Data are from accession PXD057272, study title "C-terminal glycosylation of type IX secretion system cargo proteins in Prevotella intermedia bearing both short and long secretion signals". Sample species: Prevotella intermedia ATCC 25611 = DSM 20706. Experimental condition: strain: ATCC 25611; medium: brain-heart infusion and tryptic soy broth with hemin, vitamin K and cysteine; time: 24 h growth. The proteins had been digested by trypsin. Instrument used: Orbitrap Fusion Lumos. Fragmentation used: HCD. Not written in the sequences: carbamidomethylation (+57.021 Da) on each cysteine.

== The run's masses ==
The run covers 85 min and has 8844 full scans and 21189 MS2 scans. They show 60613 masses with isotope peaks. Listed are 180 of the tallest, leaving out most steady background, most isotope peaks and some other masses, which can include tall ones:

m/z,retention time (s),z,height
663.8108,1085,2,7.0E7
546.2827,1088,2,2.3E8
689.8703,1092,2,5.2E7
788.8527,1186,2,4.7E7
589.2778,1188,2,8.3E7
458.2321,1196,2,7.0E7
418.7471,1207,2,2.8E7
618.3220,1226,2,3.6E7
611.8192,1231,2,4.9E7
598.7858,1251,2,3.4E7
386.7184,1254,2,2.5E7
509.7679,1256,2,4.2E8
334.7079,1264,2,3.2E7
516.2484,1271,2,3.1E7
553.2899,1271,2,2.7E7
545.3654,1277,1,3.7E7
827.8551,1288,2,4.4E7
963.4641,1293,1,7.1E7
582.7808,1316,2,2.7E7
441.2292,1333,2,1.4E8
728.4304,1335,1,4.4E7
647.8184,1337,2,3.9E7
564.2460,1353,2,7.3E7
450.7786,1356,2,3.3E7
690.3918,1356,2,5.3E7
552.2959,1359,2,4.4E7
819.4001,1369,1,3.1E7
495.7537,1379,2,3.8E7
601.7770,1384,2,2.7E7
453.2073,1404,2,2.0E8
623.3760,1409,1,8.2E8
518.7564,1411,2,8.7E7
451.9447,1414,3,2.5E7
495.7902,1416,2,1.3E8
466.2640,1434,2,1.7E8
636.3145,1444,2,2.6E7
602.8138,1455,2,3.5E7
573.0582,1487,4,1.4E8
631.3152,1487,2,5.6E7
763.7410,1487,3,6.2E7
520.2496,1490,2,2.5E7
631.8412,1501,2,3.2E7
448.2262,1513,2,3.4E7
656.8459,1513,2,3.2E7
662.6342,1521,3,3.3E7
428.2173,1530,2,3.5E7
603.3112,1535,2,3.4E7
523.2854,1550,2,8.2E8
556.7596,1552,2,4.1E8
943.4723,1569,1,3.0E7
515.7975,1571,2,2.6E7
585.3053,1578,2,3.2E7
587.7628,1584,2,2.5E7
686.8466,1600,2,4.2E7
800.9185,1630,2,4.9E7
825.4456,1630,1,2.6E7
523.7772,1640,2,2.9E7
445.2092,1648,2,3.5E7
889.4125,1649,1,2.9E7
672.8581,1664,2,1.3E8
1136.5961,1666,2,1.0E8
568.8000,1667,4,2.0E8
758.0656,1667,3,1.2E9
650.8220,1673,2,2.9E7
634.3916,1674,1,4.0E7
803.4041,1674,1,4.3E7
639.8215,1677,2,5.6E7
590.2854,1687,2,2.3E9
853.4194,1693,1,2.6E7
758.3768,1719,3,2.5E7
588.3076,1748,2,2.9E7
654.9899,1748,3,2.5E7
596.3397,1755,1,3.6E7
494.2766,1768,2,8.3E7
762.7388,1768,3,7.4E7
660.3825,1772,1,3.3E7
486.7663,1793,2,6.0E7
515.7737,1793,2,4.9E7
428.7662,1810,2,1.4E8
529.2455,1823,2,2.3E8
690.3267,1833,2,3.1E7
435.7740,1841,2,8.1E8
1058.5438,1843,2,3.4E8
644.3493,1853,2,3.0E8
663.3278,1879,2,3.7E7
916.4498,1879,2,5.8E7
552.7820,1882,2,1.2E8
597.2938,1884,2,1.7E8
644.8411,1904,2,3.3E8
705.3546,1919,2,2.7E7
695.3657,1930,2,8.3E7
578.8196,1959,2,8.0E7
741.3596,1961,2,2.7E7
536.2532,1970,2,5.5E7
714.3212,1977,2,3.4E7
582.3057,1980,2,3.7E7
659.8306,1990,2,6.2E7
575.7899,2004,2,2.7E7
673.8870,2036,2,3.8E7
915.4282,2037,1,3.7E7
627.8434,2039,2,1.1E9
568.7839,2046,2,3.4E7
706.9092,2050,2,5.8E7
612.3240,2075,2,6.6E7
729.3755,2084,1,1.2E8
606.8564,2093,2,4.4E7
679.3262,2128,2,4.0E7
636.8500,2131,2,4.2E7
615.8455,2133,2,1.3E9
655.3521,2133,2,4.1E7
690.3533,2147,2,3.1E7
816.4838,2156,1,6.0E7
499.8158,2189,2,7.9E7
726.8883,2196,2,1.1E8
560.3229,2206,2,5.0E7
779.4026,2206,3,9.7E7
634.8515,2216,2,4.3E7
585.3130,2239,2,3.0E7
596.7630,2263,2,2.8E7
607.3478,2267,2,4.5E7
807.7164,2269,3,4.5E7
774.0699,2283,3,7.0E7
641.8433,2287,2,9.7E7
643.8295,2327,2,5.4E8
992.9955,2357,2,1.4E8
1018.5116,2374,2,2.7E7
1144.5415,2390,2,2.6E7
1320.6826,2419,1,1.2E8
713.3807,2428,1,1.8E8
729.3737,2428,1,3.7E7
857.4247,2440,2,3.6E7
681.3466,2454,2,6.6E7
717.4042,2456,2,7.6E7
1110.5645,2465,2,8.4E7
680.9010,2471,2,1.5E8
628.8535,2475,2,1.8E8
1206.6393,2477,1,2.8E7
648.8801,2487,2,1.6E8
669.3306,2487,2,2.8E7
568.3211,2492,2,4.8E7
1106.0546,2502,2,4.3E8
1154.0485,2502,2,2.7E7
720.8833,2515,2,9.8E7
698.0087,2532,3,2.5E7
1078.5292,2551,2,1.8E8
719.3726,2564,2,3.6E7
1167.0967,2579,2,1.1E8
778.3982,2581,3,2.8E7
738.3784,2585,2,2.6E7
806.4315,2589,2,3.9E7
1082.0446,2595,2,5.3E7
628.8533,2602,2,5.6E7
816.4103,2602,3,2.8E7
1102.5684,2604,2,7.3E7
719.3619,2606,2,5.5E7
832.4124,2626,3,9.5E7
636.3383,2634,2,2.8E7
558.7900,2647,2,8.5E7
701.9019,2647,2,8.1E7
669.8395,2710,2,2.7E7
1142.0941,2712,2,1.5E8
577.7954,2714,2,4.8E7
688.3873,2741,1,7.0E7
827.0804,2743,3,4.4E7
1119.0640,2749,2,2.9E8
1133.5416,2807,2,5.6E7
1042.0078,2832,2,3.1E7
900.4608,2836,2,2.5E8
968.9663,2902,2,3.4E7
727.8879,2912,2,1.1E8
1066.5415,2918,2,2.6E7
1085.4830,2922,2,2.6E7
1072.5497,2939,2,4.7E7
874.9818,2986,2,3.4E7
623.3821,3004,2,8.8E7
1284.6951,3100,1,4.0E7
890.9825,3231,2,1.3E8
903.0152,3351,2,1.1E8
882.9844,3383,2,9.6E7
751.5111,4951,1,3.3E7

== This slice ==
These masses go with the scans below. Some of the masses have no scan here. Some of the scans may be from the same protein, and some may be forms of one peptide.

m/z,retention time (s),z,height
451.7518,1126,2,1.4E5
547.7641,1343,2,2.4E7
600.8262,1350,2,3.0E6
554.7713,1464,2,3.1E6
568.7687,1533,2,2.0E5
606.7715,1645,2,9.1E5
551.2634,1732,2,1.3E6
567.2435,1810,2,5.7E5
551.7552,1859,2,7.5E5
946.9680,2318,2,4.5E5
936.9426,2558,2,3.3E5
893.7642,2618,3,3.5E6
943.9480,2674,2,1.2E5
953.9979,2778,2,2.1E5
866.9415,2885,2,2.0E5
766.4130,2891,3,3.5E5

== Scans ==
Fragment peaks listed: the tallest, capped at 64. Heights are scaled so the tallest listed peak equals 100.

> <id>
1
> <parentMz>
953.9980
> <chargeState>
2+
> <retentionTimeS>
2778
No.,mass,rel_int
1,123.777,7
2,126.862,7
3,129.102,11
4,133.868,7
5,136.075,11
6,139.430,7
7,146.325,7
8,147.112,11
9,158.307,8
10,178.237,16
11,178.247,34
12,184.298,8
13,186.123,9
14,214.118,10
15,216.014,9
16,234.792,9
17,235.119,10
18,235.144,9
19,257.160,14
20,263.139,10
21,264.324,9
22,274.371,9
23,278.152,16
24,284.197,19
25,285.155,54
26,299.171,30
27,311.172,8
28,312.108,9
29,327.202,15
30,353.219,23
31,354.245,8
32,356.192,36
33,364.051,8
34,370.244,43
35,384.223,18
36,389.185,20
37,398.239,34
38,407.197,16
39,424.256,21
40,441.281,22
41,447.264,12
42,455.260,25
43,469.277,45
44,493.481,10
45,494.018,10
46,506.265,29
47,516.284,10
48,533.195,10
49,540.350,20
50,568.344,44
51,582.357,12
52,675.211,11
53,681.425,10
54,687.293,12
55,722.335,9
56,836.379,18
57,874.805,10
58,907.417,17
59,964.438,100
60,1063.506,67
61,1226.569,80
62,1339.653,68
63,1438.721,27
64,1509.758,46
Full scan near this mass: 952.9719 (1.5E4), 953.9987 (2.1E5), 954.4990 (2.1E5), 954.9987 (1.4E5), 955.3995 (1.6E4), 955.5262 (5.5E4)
Shortlist:
  LAGGVAVLYVGANSEVEMK (confident)
Protein: Chaperonin GroEL (groL, A0A246EU22)
Labelled peaks:
964.438: y9
1226.569: y11
1339.653: y12
1063.506: y10
285.155: int AGGV
1509.758: y14
469.277: b6
568.344: b7
370.244: a5
398.239: b5
299.171: b4
506.265: y4
1438.721: y13
441.281: a6
389.185: y3-H2O
540.350: a7
284.197: int AVL
836.379: y7
907.417: y8
278.152: y2
407.197: y3
327.202: int GVAV
129.102: y1-H2O
147.112: y1
136.075: Y immonium
214.118: int GGV
681.425: b8
263.139: int YV
722.335: y6
235.144: int YV-CO

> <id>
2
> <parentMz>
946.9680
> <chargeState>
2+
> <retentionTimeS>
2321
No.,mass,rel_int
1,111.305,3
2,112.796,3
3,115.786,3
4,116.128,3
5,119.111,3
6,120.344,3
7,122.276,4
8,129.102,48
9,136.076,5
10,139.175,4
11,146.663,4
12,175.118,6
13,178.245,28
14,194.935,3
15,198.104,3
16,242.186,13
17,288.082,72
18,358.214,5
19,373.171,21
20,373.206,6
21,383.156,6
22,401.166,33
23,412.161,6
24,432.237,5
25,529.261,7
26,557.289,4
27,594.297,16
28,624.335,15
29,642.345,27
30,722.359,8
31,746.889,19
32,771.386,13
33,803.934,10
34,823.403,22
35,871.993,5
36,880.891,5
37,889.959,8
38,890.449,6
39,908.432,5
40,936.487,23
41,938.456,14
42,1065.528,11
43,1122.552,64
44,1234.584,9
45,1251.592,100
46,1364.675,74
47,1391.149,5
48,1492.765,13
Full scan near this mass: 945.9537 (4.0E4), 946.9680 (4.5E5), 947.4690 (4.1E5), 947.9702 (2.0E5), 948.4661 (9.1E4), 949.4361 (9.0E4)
Shortlist:
  N(+0.98)GDLKIEGEITQYQQR (probable)
Protein: Lipopolysaccharide-assembly (CLI71_06475, A0A1P8JKF9)
Labelled peaks:
1251.592: y10
1364.675: y11
288.082: b3
1122.552: y9
401.166: b4
642.345: b6
936.487: y7
823.403: y6
373.171: a4
746.889: y12++
594.297: y4
624.335: b6-H2O
938.456: precursor-NH3++
771.386: b7
1492.765: y12
242.186: int LK
1065.528: y8
722.359: y5
529.261: b5
175.118: y1
383.156: b4-H2O
136.076: Y immonium

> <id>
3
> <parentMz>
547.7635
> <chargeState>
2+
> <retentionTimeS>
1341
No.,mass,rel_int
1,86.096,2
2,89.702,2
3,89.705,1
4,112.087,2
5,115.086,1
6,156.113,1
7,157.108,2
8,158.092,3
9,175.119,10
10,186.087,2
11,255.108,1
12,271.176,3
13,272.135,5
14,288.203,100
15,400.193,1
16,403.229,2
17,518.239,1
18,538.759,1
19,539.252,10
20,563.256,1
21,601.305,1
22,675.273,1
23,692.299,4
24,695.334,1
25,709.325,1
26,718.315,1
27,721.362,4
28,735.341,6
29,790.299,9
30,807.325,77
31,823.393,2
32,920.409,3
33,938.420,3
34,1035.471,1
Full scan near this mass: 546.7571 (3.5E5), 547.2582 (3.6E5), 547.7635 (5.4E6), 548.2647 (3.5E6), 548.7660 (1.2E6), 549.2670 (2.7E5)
Shortlist:
  RDQYEDLR (confident)
Protein: Chaperonin GroEL (groL, A0A246EU22)
Labelled peaks:
288.203: y2
807.325: b6
175.119: y1
539.252: precursor-NH3++
790.299: b6-NH3
272.135: b2
692.299: b5
271.176: y2-NH3
938.420: y7
158.092: y1-NH3
920.409: b7
823.393: y6
403.229: y3
86.096: L/I immonium
112.087: R-NH3 immonium
157.108: y1-H2O
563.256: b4
538.759: precursor-H2O++
255.108: b2-NH3
400.193: b3
675.273: b5-NH3
695.334: y5

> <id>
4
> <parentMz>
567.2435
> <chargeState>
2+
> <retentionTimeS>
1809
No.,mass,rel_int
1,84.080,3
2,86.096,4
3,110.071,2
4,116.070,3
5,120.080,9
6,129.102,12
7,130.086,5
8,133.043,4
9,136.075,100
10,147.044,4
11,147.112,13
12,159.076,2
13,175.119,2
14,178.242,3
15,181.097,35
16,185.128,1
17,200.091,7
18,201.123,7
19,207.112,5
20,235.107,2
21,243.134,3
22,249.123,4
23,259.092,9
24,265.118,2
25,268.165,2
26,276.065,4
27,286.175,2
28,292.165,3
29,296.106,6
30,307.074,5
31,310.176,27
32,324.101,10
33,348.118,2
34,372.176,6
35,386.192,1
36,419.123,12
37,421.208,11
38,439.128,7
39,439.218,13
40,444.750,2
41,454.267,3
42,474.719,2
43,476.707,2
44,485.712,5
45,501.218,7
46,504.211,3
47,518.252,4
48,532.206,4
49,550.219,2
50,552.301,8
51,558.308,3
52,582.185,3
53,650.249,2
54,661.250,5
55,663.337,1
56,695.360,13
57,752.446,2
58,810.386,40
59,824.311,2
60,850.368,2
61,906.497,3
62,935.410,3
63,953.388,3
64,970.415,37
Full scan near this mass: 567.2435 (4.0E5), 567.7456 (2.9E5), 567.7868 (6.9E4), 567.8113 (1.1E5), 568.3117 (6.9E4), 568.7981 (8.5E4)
Shortlist:
  YCDE(+14.02)IEYK (probable)
Protein: DUF4595 domain-containing protein (D2S45_06795, A0A3R7W0R6)
Labelled peaks:
136.075: Y immonium
810.386: y6
970.415: y7
310.176: y2
439.218: y3
695.360: y5
147.112: y1
129.102: y1-H2O
419.123: int CDE(+14.02)
421.208: y3-H2O
324.101: b2
259.092: int DE(+14.02)
552.301: y4
501.218: int DE(+14.02)IE
439.128: b3
372.176: int DE(+14.02)I
296.106: a2
130.086: y1-NH3
485.712: y7++
276.065: int CD
133.043: C(cam) immonium
86.096: L/I immonium
532.206: int CDE(+14.02)I
582.185: b4
84.080: K-NH3 immonium
953.388: y7-NH3
292.165: y2-H2O
243.134: int IE
476.707: y7-H2O++
824.311: b6
386.192: int E(+14.02)IE

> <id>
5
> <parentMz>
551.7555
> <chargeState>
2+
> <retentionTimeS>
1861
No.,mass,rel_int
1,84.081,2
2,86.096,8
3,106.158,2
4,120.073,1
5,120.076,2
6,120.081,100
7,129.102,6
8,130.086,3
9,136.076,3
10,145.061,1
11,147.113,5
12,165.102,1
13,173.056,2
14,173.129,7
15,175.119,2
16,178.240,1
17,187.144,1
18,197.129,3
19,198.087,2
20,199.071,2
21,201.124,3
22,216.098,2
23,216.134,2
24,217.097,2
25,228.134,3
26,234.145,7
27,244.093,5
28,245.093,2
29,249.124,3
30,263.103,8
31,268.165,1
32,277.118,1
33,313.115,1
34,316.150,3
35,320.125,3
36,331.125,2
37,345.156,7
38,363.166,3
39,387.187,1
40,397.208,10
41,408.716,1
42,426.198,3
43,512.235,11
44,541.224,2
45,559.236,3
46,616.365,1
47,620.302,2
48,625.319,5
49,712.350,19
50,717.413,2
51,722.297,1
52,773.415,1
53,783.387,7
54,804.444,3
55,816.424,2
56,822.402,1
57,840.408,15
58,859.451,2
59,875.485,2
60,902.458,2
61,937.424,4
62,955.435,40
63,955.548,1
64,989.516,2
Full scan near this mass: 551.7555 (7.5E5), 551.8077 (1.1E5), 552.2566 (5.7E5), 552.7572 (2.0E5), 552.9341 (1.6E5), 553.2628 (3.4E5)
Shortlist:
  FN(+0.98)GASIDYSK (confident)
Protein: Lipopolysaccharide-assembly (CLI71_06475, A0A1P8JKF9)
Labelled peaks:
120.081: F immonium
955.435: y9
712.350: y6
840.408: y8
512.235: y4
397.208: y3
263.103: b2
86.096: L/I immonium
173.129: int SI-CO
783.387: y7
234.145: y2
129.102: y1-H2O
625.319: y5
147.113: y1
244.093: int N(+0.98)GA
937.424: y9-H2O
316.150: int SID
201.124: int SI
136.076: Y immonium
130.086: y1-NH3
320.125: b3
173.056: int N(+0.98)G
216.134: y2-H2O
84.081: K-NH3 immonium
198.087: int GAS-H2O
216.098: int GAS
331.125: int N(+0.98)GAS
245.093: b2-H2O
145.061: int N(+0.98)G-CO
822.402: y8-H2O
387.187: int ASID

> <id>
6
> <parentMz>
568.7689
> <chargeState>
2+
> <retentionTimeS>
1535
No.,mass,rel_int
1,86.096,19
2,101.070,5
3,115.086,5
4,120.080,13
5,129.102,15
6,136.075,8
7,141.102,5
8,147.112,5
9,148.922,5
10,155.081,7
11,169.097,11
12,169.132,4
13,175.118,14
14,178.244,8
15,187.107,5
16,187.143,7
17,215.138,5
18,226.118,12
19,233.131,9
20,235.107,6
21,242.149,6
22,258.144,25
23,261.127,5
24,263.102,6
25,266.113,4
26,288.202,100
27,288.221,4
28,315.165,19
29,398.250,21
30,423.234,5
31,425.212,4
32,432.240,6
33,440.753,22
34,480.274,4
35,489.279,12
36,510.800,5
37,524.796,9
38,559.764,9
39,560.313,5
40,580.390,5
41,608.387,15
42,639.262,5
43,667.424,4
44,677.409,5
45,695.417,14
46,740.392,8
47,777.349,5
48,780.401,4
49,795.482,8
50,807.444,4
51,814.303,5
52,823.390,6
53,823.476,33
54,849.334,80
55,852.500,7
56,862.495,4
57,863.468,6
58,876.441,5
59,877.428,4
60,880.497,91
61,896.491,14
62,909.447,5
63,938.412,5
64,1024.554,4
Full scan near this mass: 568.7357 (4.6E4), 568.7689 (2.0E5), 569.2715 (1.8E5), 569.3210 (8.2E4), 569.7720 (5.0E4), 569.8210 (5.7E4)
Relative to scan 3, the neutral mass is about 42.01 Da heavier. The peaks in common include that scan's y1, y2, y6 and y7. Moved by the same mass: scan 3's b6 to 849.334.
Shortlist:
  (+42.01)-RDQYEDLR (likely)
Protein: Chaperonin GroEL (groL, A0A246EU22), if the peptide is right
Labelled peaks:
288.202: y2
849.334: b6
86.096: L/I immonium
175.118: y1
559.764: precursor-H2O++
136.075: Y immonium
823.390: y6
938.412: y7
101.070: Q immonium

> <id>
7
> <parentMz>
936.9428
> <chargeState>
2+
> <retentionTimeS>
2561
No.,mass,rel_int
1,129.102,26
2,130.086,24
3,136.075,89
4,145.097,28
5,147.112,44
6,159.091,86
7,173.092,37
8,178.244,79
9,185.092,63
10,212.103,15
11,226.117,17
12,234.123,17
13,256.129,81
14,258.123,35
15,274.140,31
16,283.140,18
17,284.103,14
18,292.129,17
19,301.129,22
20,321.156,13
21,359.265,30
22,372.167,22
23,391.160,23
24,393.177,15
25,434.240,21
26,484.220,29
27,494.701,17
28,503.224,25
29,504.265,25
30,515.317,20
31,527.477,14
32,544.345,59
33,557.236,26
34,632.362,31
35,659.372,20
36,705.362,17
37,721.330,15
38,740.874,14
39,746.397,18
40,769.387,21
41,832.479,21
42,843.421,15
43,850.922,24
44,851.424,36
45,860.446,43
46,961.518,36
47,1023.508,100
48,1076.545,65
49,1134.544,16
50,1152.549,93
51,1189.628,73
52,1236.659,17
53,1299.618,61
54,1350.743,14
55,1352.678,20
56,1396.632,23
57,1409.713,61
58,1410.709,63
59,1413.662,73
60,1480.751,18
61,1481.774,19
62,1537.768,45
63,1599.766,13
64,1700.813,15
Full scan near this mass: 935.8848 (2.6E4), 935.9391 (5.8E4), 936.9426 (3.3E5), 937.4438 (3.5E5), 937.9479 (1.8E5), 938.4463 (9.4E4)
Shortlist:
  TTAWNFEYNSDGQLVK (confident)
Protein: DUF4595 domain-containing protein (D2S45_06795, A0A3R7W0R6)
Labelled peaks:
1023.508: y9
1152.549: y10
136.075: Y immonium
159.091: W immonium
256.129: b3-H2O
1413.662: y12
185.092: b2-H2O
1299.618: y11
544.345: y5
147.112: y1
860.446: y8
173.092: int TA
258.123: int AW
274.140: b3
359.265: y3
145.097: int TA-CO
557.236: b5-NH3
129.102: y1-H2O
130.086: y1-NH3
391.160: int NFE
1396.632: y12-NH3
301.129: int WN
372.167: int AWN
659.372: y6
746.397: y7
1134.544: y10-H2O
721.330: b6
843.421: y8-NH3

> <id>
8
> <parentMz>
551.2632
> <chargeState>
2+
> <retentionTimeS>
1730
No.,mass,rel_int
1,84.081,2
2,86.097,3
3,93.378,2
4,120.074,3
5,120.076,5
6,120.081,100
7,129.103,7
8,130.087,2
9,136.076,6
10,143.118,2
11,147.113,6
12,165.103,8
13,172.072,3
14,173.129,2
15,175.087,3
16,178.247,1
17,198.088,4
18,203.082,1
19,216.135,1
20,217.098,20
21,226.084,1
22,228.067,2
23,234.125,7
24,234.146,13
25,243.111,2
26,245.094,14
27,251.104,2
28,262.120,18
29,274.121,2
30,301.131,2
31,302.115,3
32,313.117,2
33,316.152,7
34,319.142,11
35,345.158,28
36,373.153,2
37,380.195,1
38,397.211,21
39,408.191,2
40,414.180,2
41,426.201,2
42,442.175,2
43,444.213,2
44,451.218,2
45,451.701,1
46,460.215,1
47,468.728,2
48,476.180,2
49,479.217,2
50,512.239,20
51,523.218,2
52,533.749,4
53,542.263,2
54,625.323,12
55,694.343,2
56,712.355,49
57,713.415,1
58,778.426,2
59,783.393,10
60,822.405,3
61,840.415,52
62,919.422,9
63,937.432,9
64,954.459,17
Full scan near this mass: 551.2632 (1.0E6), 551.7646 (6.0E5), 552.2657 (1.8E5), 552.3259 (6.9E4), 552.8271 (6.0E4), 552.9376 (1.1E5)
Relative to scan 5, this peptide measures about 0.98 Da lighter. Recurring here: scan 5's y1, y2, y3, y4, y5, y6, y7 and y8. Shifted by that mass: that scan's b2 to 262.120, b3 to 319.142, y9 to 954.459.
Shortlist:
  FNGASIDYSK (confident)
Protein: Lipopolysaccharide-assembly (CLI71_06475, A0A1P8JKF9)
Labelled peaks:
120.081: F immonium
840.415: y8
712.355: y6
397.211: y3
512.239: y4
262.120: b2
954.459: y9
245.094: b2-NH3
234.146: y2
625.323: y5
319.142: b3
783.393: y7
937.432: y9-NH3
129.103: y1-H2O
234.125: a2
316.152: int SID
147.113: y1
136.076: Y immonium
302.115: b3-NH3
822.405: y8-H2O
172.072: int NG
86.097: L/I immonium
243.111: int NGA
301.131: b3-H2O
84.081: K-NH3 immonium
130.087: y1-NH3
373.153: b4-NH3
251.104: int YS
479.217: int SIDY
694.343: y6-H2O
542.263: precursor-H2O++
468.728: y9-H2O++
216.135: y2-H2O

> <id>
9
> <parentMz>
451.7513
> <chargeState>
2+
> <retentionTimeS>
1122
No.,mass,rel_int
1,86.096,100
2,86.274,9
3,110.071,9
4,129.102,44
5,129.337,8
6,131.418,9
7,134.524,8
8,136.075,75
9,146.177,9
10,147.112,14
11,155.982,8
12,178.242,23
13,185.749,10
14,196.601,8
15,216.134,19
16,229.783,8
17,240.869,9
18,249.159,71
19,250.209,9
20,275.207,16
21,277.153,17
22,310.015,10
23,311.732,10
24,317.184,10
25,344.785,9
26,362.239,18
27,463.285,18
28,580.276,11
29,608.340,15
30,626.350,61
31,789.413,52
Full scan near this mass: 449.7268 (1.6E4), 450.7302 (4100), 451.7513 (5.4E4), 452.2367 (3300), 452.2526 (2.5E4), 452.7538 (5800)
Shortlist:
  IYYTSKK (confident)
Protein: DUF4595 domain-containing protein (D2S45_06795, A0A3R7W0R6)
Labelled peaks:
86.096: L/I immonium
136.075: Y immonium
249.159: a2
626.350: y5
789.413: y6
129.102: y1-H2O
216.134: int SK
463.285: y4
362.239: y3
277.153: b2
275.207: y2
608.340: y5-H2O
147.112: y1

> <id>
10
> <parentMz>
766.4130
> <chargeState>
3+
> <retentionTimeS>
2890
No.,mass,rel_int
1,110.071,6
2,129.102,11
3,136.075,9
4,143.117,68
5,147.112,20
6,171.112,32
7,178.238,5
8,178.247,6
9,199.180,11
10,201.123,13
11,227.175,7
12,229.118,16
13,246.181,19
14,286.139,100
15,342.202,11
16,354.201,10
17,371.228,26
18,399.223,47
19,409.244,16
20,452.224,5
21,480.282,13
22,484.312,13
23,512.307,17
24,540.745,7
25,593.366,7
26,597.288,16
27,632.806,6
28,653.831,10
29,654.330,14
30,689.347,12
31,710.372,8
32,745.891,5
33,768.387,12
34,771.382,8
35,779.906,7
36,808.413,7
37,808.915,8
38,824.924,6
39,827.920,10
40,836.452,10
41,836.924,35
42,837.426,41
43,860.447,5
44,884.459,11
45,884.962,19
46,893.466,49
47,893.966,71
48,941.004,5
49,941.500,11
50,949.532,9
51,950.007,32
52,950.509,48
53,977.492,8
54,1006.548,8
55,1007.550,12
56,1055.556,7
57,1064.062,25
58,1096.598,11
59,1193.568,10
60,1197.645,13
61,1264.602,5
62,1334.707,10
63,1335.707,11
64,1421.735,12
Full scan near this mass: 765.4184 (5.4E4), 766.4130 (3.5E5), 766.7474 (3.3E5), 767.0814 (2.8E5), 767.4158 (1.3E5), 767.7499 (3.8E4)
Shortlist:
  GIDLILGGHSHTFLNELAYVK (confident)
Protein: Nucleotidase (PI172_1645, A0AAD1BJH9)
Labelled peaks:
286.139: b3
893.966: y16++ M+1
143.117: a2
893.466: y16++
950.509: y17++ M+1
399.223: b4
837.426: y15++ M+1
836.924: y15++
950.007: y17++
171.112: b2
371.228: a4
1064.062: y19++
147.112: y1
884.962: y16-H2O++ M+1
246.181: y2
512.307: b5
409.244: y3
229.118: int ID
201.123: int ID-CO
1197.645: y10
484.312: a5
480.282: y4
1421.735: y12
129.102: y1-H2O
941.500: y17-NH3++
1335.707: y11 M+1
884.459: y16-H2O++
199.180: int LI-CO
342.202: int IDL
1096.598: y9
836.452: y7
827.920: y15-H2O++
1334.707: y11
136.075: Y immonium
949.532: y8
771.382: y13-NH3++
1006.548: y18++
808.915: y14++ M+1
593.366: y5
779.906: y13++
227.175: int LI
1055.556: y19-NH3++
808.413: y14++
110.071: H immonium
941.004: y17-H2O++

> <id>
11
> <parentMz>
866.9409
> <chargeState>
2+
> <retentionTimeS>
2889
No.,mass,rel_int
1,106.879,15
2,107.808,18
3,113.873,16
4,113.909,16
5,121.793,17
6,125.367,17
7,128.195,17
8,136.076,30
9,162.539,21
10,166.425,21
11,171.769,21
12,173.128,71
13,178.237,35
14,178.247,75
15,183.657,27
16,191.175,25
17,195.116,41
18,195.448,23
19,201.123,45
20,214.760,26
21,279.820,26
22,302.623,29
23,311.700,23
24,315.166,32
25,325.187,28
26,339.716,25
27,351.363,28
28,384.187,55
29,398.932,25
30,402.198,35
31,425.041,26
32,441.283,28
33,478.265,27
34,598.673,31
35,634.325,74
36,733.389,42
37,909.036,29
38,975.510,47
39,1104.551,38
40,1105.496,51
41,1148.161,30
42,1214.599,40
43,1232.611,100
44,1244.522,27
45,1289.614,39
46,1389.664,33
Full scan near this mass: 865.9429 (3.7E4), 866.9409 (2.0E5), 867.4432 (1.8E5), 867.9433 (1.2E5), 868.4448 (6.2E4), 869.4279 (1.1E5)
Shortlist:
  SLNSVQEELVEQMVK (confident)
Protein: Lipopolysaccharide-assembly (CLI71_06475, A0A1P8JKF9)
Labelled peaks:
1232.611: y10
634.325: y5
173.128: a2
384.187: b4-H2O
975.510: y8
201.123: b2
733.389: y6
1214.599: y10-H2O
1104.551: y9
402.198: b4
315.166: b3

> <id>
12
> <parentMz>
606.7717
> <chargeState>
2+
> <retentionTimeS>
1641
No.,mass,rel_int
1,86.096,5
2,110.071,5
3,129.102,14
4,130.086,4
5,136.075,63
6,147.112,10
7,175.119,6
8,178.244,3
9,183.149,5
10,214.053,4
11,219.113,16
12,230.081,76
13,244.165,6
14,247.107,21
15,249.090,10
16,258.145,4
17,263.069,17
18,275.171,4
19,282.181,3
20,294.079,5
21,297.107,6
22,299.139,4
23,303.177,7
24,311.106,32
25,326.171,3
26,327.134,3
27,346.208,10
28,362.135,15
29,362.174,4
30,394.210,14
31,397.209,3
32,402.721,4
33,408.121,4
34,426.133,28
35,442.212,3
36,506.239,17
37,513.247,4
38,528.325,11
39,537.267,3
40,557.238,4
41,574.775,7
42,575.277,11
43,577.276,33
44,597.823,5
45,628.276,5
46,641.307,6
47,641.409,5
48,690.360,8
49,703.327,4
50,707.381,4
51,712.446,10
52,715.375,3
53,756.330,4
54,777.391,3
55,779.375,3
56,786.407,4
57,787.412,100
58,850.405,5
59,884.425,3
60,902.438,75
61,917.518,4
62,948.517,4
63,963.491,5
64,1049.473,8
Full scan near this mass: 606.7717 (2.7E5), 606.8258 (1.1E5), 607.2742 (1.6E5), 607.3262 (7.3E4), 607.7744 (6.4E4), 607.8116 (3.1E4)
Shortlist:
  YM(+15.99)DPIACAQK (confident)
Protein: Nucleotidase (PI172_1645, A0AAD1BJH9)
Labelled peaks:
787.412: y7
902.438: y8
136.075: Y immonium
577.276: y5
311.106: b2
426.133: b3
247.107: b2-CH4SO
506.239: y4
263.069: int M(+15.99)D
362.135: b3-CH4SO
129.102: y1-H2O
394.210: y7++
346.208: y3
147.112: y1
690.360: y6
1049.473: y9
574.775: precursor-CH4SO++
641.307: int PIACAQ
86.096: L/I immonium
513.247: int PIACA
258.145: y2-NH3
130.086: y1-NH3
275.171: y2
408.121: b3-H2O
397.209: int DPIA
884.425: y8-H2O
442.212: int PIAC
282.181: int PIA
326.171: int DPI

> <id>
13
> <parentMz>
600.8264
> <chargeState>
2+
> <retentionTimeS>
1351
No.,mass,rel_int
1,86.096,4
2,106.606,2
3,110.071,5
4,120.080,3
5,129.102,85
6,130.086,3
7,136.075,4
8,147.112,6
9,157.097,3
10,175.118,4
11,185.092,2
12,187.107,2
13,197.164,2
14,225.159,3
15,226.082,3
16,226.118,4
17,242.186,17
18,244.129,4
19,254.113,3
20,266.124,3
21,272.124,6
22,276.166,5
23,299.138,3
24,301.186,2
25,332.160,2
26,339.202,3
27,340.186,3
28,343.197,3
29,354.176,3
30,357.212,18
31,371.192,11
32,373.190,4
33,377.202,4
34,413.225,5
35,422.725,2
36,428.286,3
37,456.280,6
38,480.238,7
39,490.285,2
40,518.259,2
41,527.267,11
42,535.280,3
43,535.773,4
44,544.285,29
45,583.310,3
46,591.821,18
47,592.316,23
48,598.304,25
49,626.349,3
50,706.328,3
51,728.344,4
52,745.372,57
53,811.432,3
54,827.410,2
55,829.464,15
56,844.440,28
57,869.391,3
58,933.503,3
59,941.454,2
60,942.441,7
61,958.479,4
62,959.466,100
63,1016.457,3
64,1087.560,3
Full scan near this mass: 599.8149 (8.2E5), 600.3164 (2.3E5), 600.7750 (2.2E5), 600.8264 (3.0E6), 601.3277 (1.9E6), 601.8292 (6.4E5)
Shortlist:
  LKDVFANHTR (confident)
Protein: Lipopolysaccharide-assembly (CLI71_06475, A0A1P8JKF9)
Labelled peaks:
959.466: y8
745.372: y6
544.285: y9++
844.440: y7
598.304: y5
592.316: precursor-NH3++
357.212: b3
591.821: precursor-H2O++
242.186: b2
527.267: y4
942.441: y8-NH3
480.238: y8++
456.280: b4
413.225: y3
276.166: y2
110.071: H immonium
373.190: y6++
86.096: L/I immonium
244.129: int KD
535.773: y9-NH3++
175.118: y1
728.344: y6-NH3
428.286: a4
535.280: y9-H2O++
120.080: F immonium
343.197: int KDV
1087.560: y9
340.186: b3-NH3
225.159: b2-NH3
339.202: b3-H2O
941.454: y8-H2O
422.725: y7++
827.410: y7-NH3

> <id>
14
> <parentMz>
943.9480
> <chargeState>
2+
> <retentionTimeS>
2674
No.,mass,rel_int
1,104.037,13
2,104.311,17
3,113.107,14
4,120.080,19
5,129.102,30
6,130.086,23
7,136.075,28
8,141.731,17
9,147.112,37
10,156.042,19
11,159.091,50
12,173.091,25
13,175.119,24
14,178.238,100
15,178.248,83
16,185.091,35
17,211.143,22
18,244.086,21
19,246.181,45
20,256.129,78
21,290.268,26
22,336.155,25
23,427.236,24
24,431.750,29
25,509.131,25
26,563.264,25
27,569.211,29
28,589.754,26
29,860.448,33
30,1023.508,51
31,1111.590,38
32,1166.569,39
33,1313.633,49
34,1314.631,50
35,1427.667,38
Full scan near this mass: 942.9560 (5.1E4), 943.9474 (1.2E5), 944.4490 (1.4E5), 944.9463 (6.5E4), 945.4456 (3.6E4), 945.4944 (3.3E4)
Shortlist:
  TTAWNFE(+14.02)YNSDGQLVK (possible)
Protein: DUF4595 domain-containing protein (D2S45_06795, A0A3R7W0R6), if the peptide is right
Labelled peaks:
256.129: b3-H2O
1023.508: y9
1314.631: y11 M+1
159.091: W immonium
1313.633: y11
246.181: y2
1166.569: y10
1427.667: y12
147.112: y1
185.091: b2-H2O
860.448: y8
129.102: y1-H2O
136.075: Y immonium
173.091: int TA
130.086: y1-NH3
120.080: F immonium

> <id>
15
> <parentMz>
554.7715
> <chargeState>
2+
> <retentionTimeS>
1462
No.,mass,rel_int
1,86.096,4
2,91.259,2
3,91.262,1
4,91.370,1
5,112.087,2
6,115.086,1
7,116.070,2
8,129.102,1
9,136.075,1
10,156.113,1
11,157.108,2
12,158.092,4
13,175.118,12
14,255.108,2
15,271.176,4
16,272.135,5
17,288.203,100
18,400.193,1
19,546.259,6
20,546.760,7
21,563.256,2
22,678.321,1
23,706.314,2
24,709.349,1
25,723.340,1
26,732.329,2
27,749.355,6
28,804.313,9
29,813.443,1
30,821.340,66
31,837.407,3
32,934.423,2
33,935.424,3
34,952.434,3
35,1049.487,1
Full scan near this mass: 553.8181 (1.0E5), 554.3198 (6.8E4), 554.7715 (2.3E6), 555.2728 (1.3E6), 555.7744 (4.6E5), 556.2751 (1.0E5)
Against scan 3, this peptide measures about 14.02 Da heavier. Recurring here: scan 3's b2, b3, b4, y1 and y2. Moved by the same mass: that scan's b5 to 706.314, b6 to 821.340, b7 to 934.423, y5 to 709.349, y6 to 837.407.
Shortlist:
  RDQYE(+14.02)DLR (probable)
Protein: Chaperonin GroEL (groL, A0A246EU22)
Labelled peaks:
288.203: y2
821.340: b6
175.118: y1
804.313: b6-NH3
546.760: precursor-NH3++ M+1
546.259: precursor-NH3++
272.135: b2
271.176: y2-NH3
158.092: y1-NH3
86.096: L/I immonium
952.434: y7
837.407: y6
563.256: b4
706.314: b5
934.423: b7
112.087: R-NH3 immonium
157.108: y1-H2O
255.108: b2-NH3
678.321: a5
400.193: b3
709.349: y5
136.075: Y immonium

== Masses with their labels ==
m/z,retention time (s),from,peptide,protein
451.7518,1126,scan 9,IYYTSKK,DUF4595 domain-containing protein (A0A3R7W0R6)
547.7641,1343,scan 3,RDQYEDLR,groL
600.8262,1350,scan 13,LKDVFANHTR,Lipopolysaccharide-assembly (A0A1P8JKF9)
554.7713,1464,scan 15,RDQYE(+14.02)DLR,groL
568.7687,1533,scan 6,(+42.01)-RDQYEDLR (uncertain),"groL, if the peptide is right"
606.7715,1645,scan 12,YM(+15.99)DPIACAQK,Nucleotidase (A0AAD1BJH9)
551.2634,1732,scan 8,FNGASIDYSK,Lipopolysaccharide-assembly (A0A1P8JKF9)
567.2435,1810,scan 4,YCDE(+14.02)IEYK,DUF4595 domain-containing protein (A0A3R7W0R6)
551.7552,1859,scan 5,FN(+0.98)GASIDYSK,Lipopolysaccharide-assembly (A0A1P8JKF9)
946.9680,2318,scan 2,N(+0.98)GDLKIEGEITQYQQR,Lipopolysaccharide-assembly (A0A1P8JKF9)
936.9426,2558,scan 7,TTAWNFEYNSDGQLVK,DUF4595 domain-containing protein (A0A3R7W0R6)
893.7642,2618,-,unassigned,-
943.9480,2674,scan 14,TTAWNFE(+14.02)YNSDGQLVK (only a guess),"DUF4595 domain-containing protein (A0A3R7W0R6), if the peptide is right"
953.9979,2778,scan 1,LAGGVAVLYVGANSEVEMK,groL
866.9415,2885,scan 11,SLNSVQEELVEQMVK,Lipopolysaccharide-assembly (A0A1P8JKF9)
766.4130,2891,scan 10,GIDLILGGHSHTFLNELAYVK,Nucleotidase (A0AAD1BJH9)

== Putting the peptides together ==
- Scans 1, 3 and 15: 2 peptides of Chaperonin GroEL (groL, A0A246EU22). These scans cover residues 372-390 and 482-489 of its 541 residues. Scan 6 may belong here too.
- Scans 2, 5, 8, 11 and 13: 4 peptides of Lipopolysaccharide-assembly (CLI71_06475, A0A1P8JKF9). These scans cover residues 32-41, 69-78, 85-100 and 148-162 of its 176 residues.
- Scans 4, 7 and 9: 3 peptides of DUF4595 domain-containing protein (D2S45_06795, A0A3R7W0R6). These scans cover residues 121-128, 134-149 and 189-195 of its 278 residues. Scan 14 may belong here too.
- Scans 10 and 12: 2 peptides of Nucleotidase (PI172_1645, A0AAD1BJH9). These scans cover residues 195-204 and 241-261 of its 291 residues.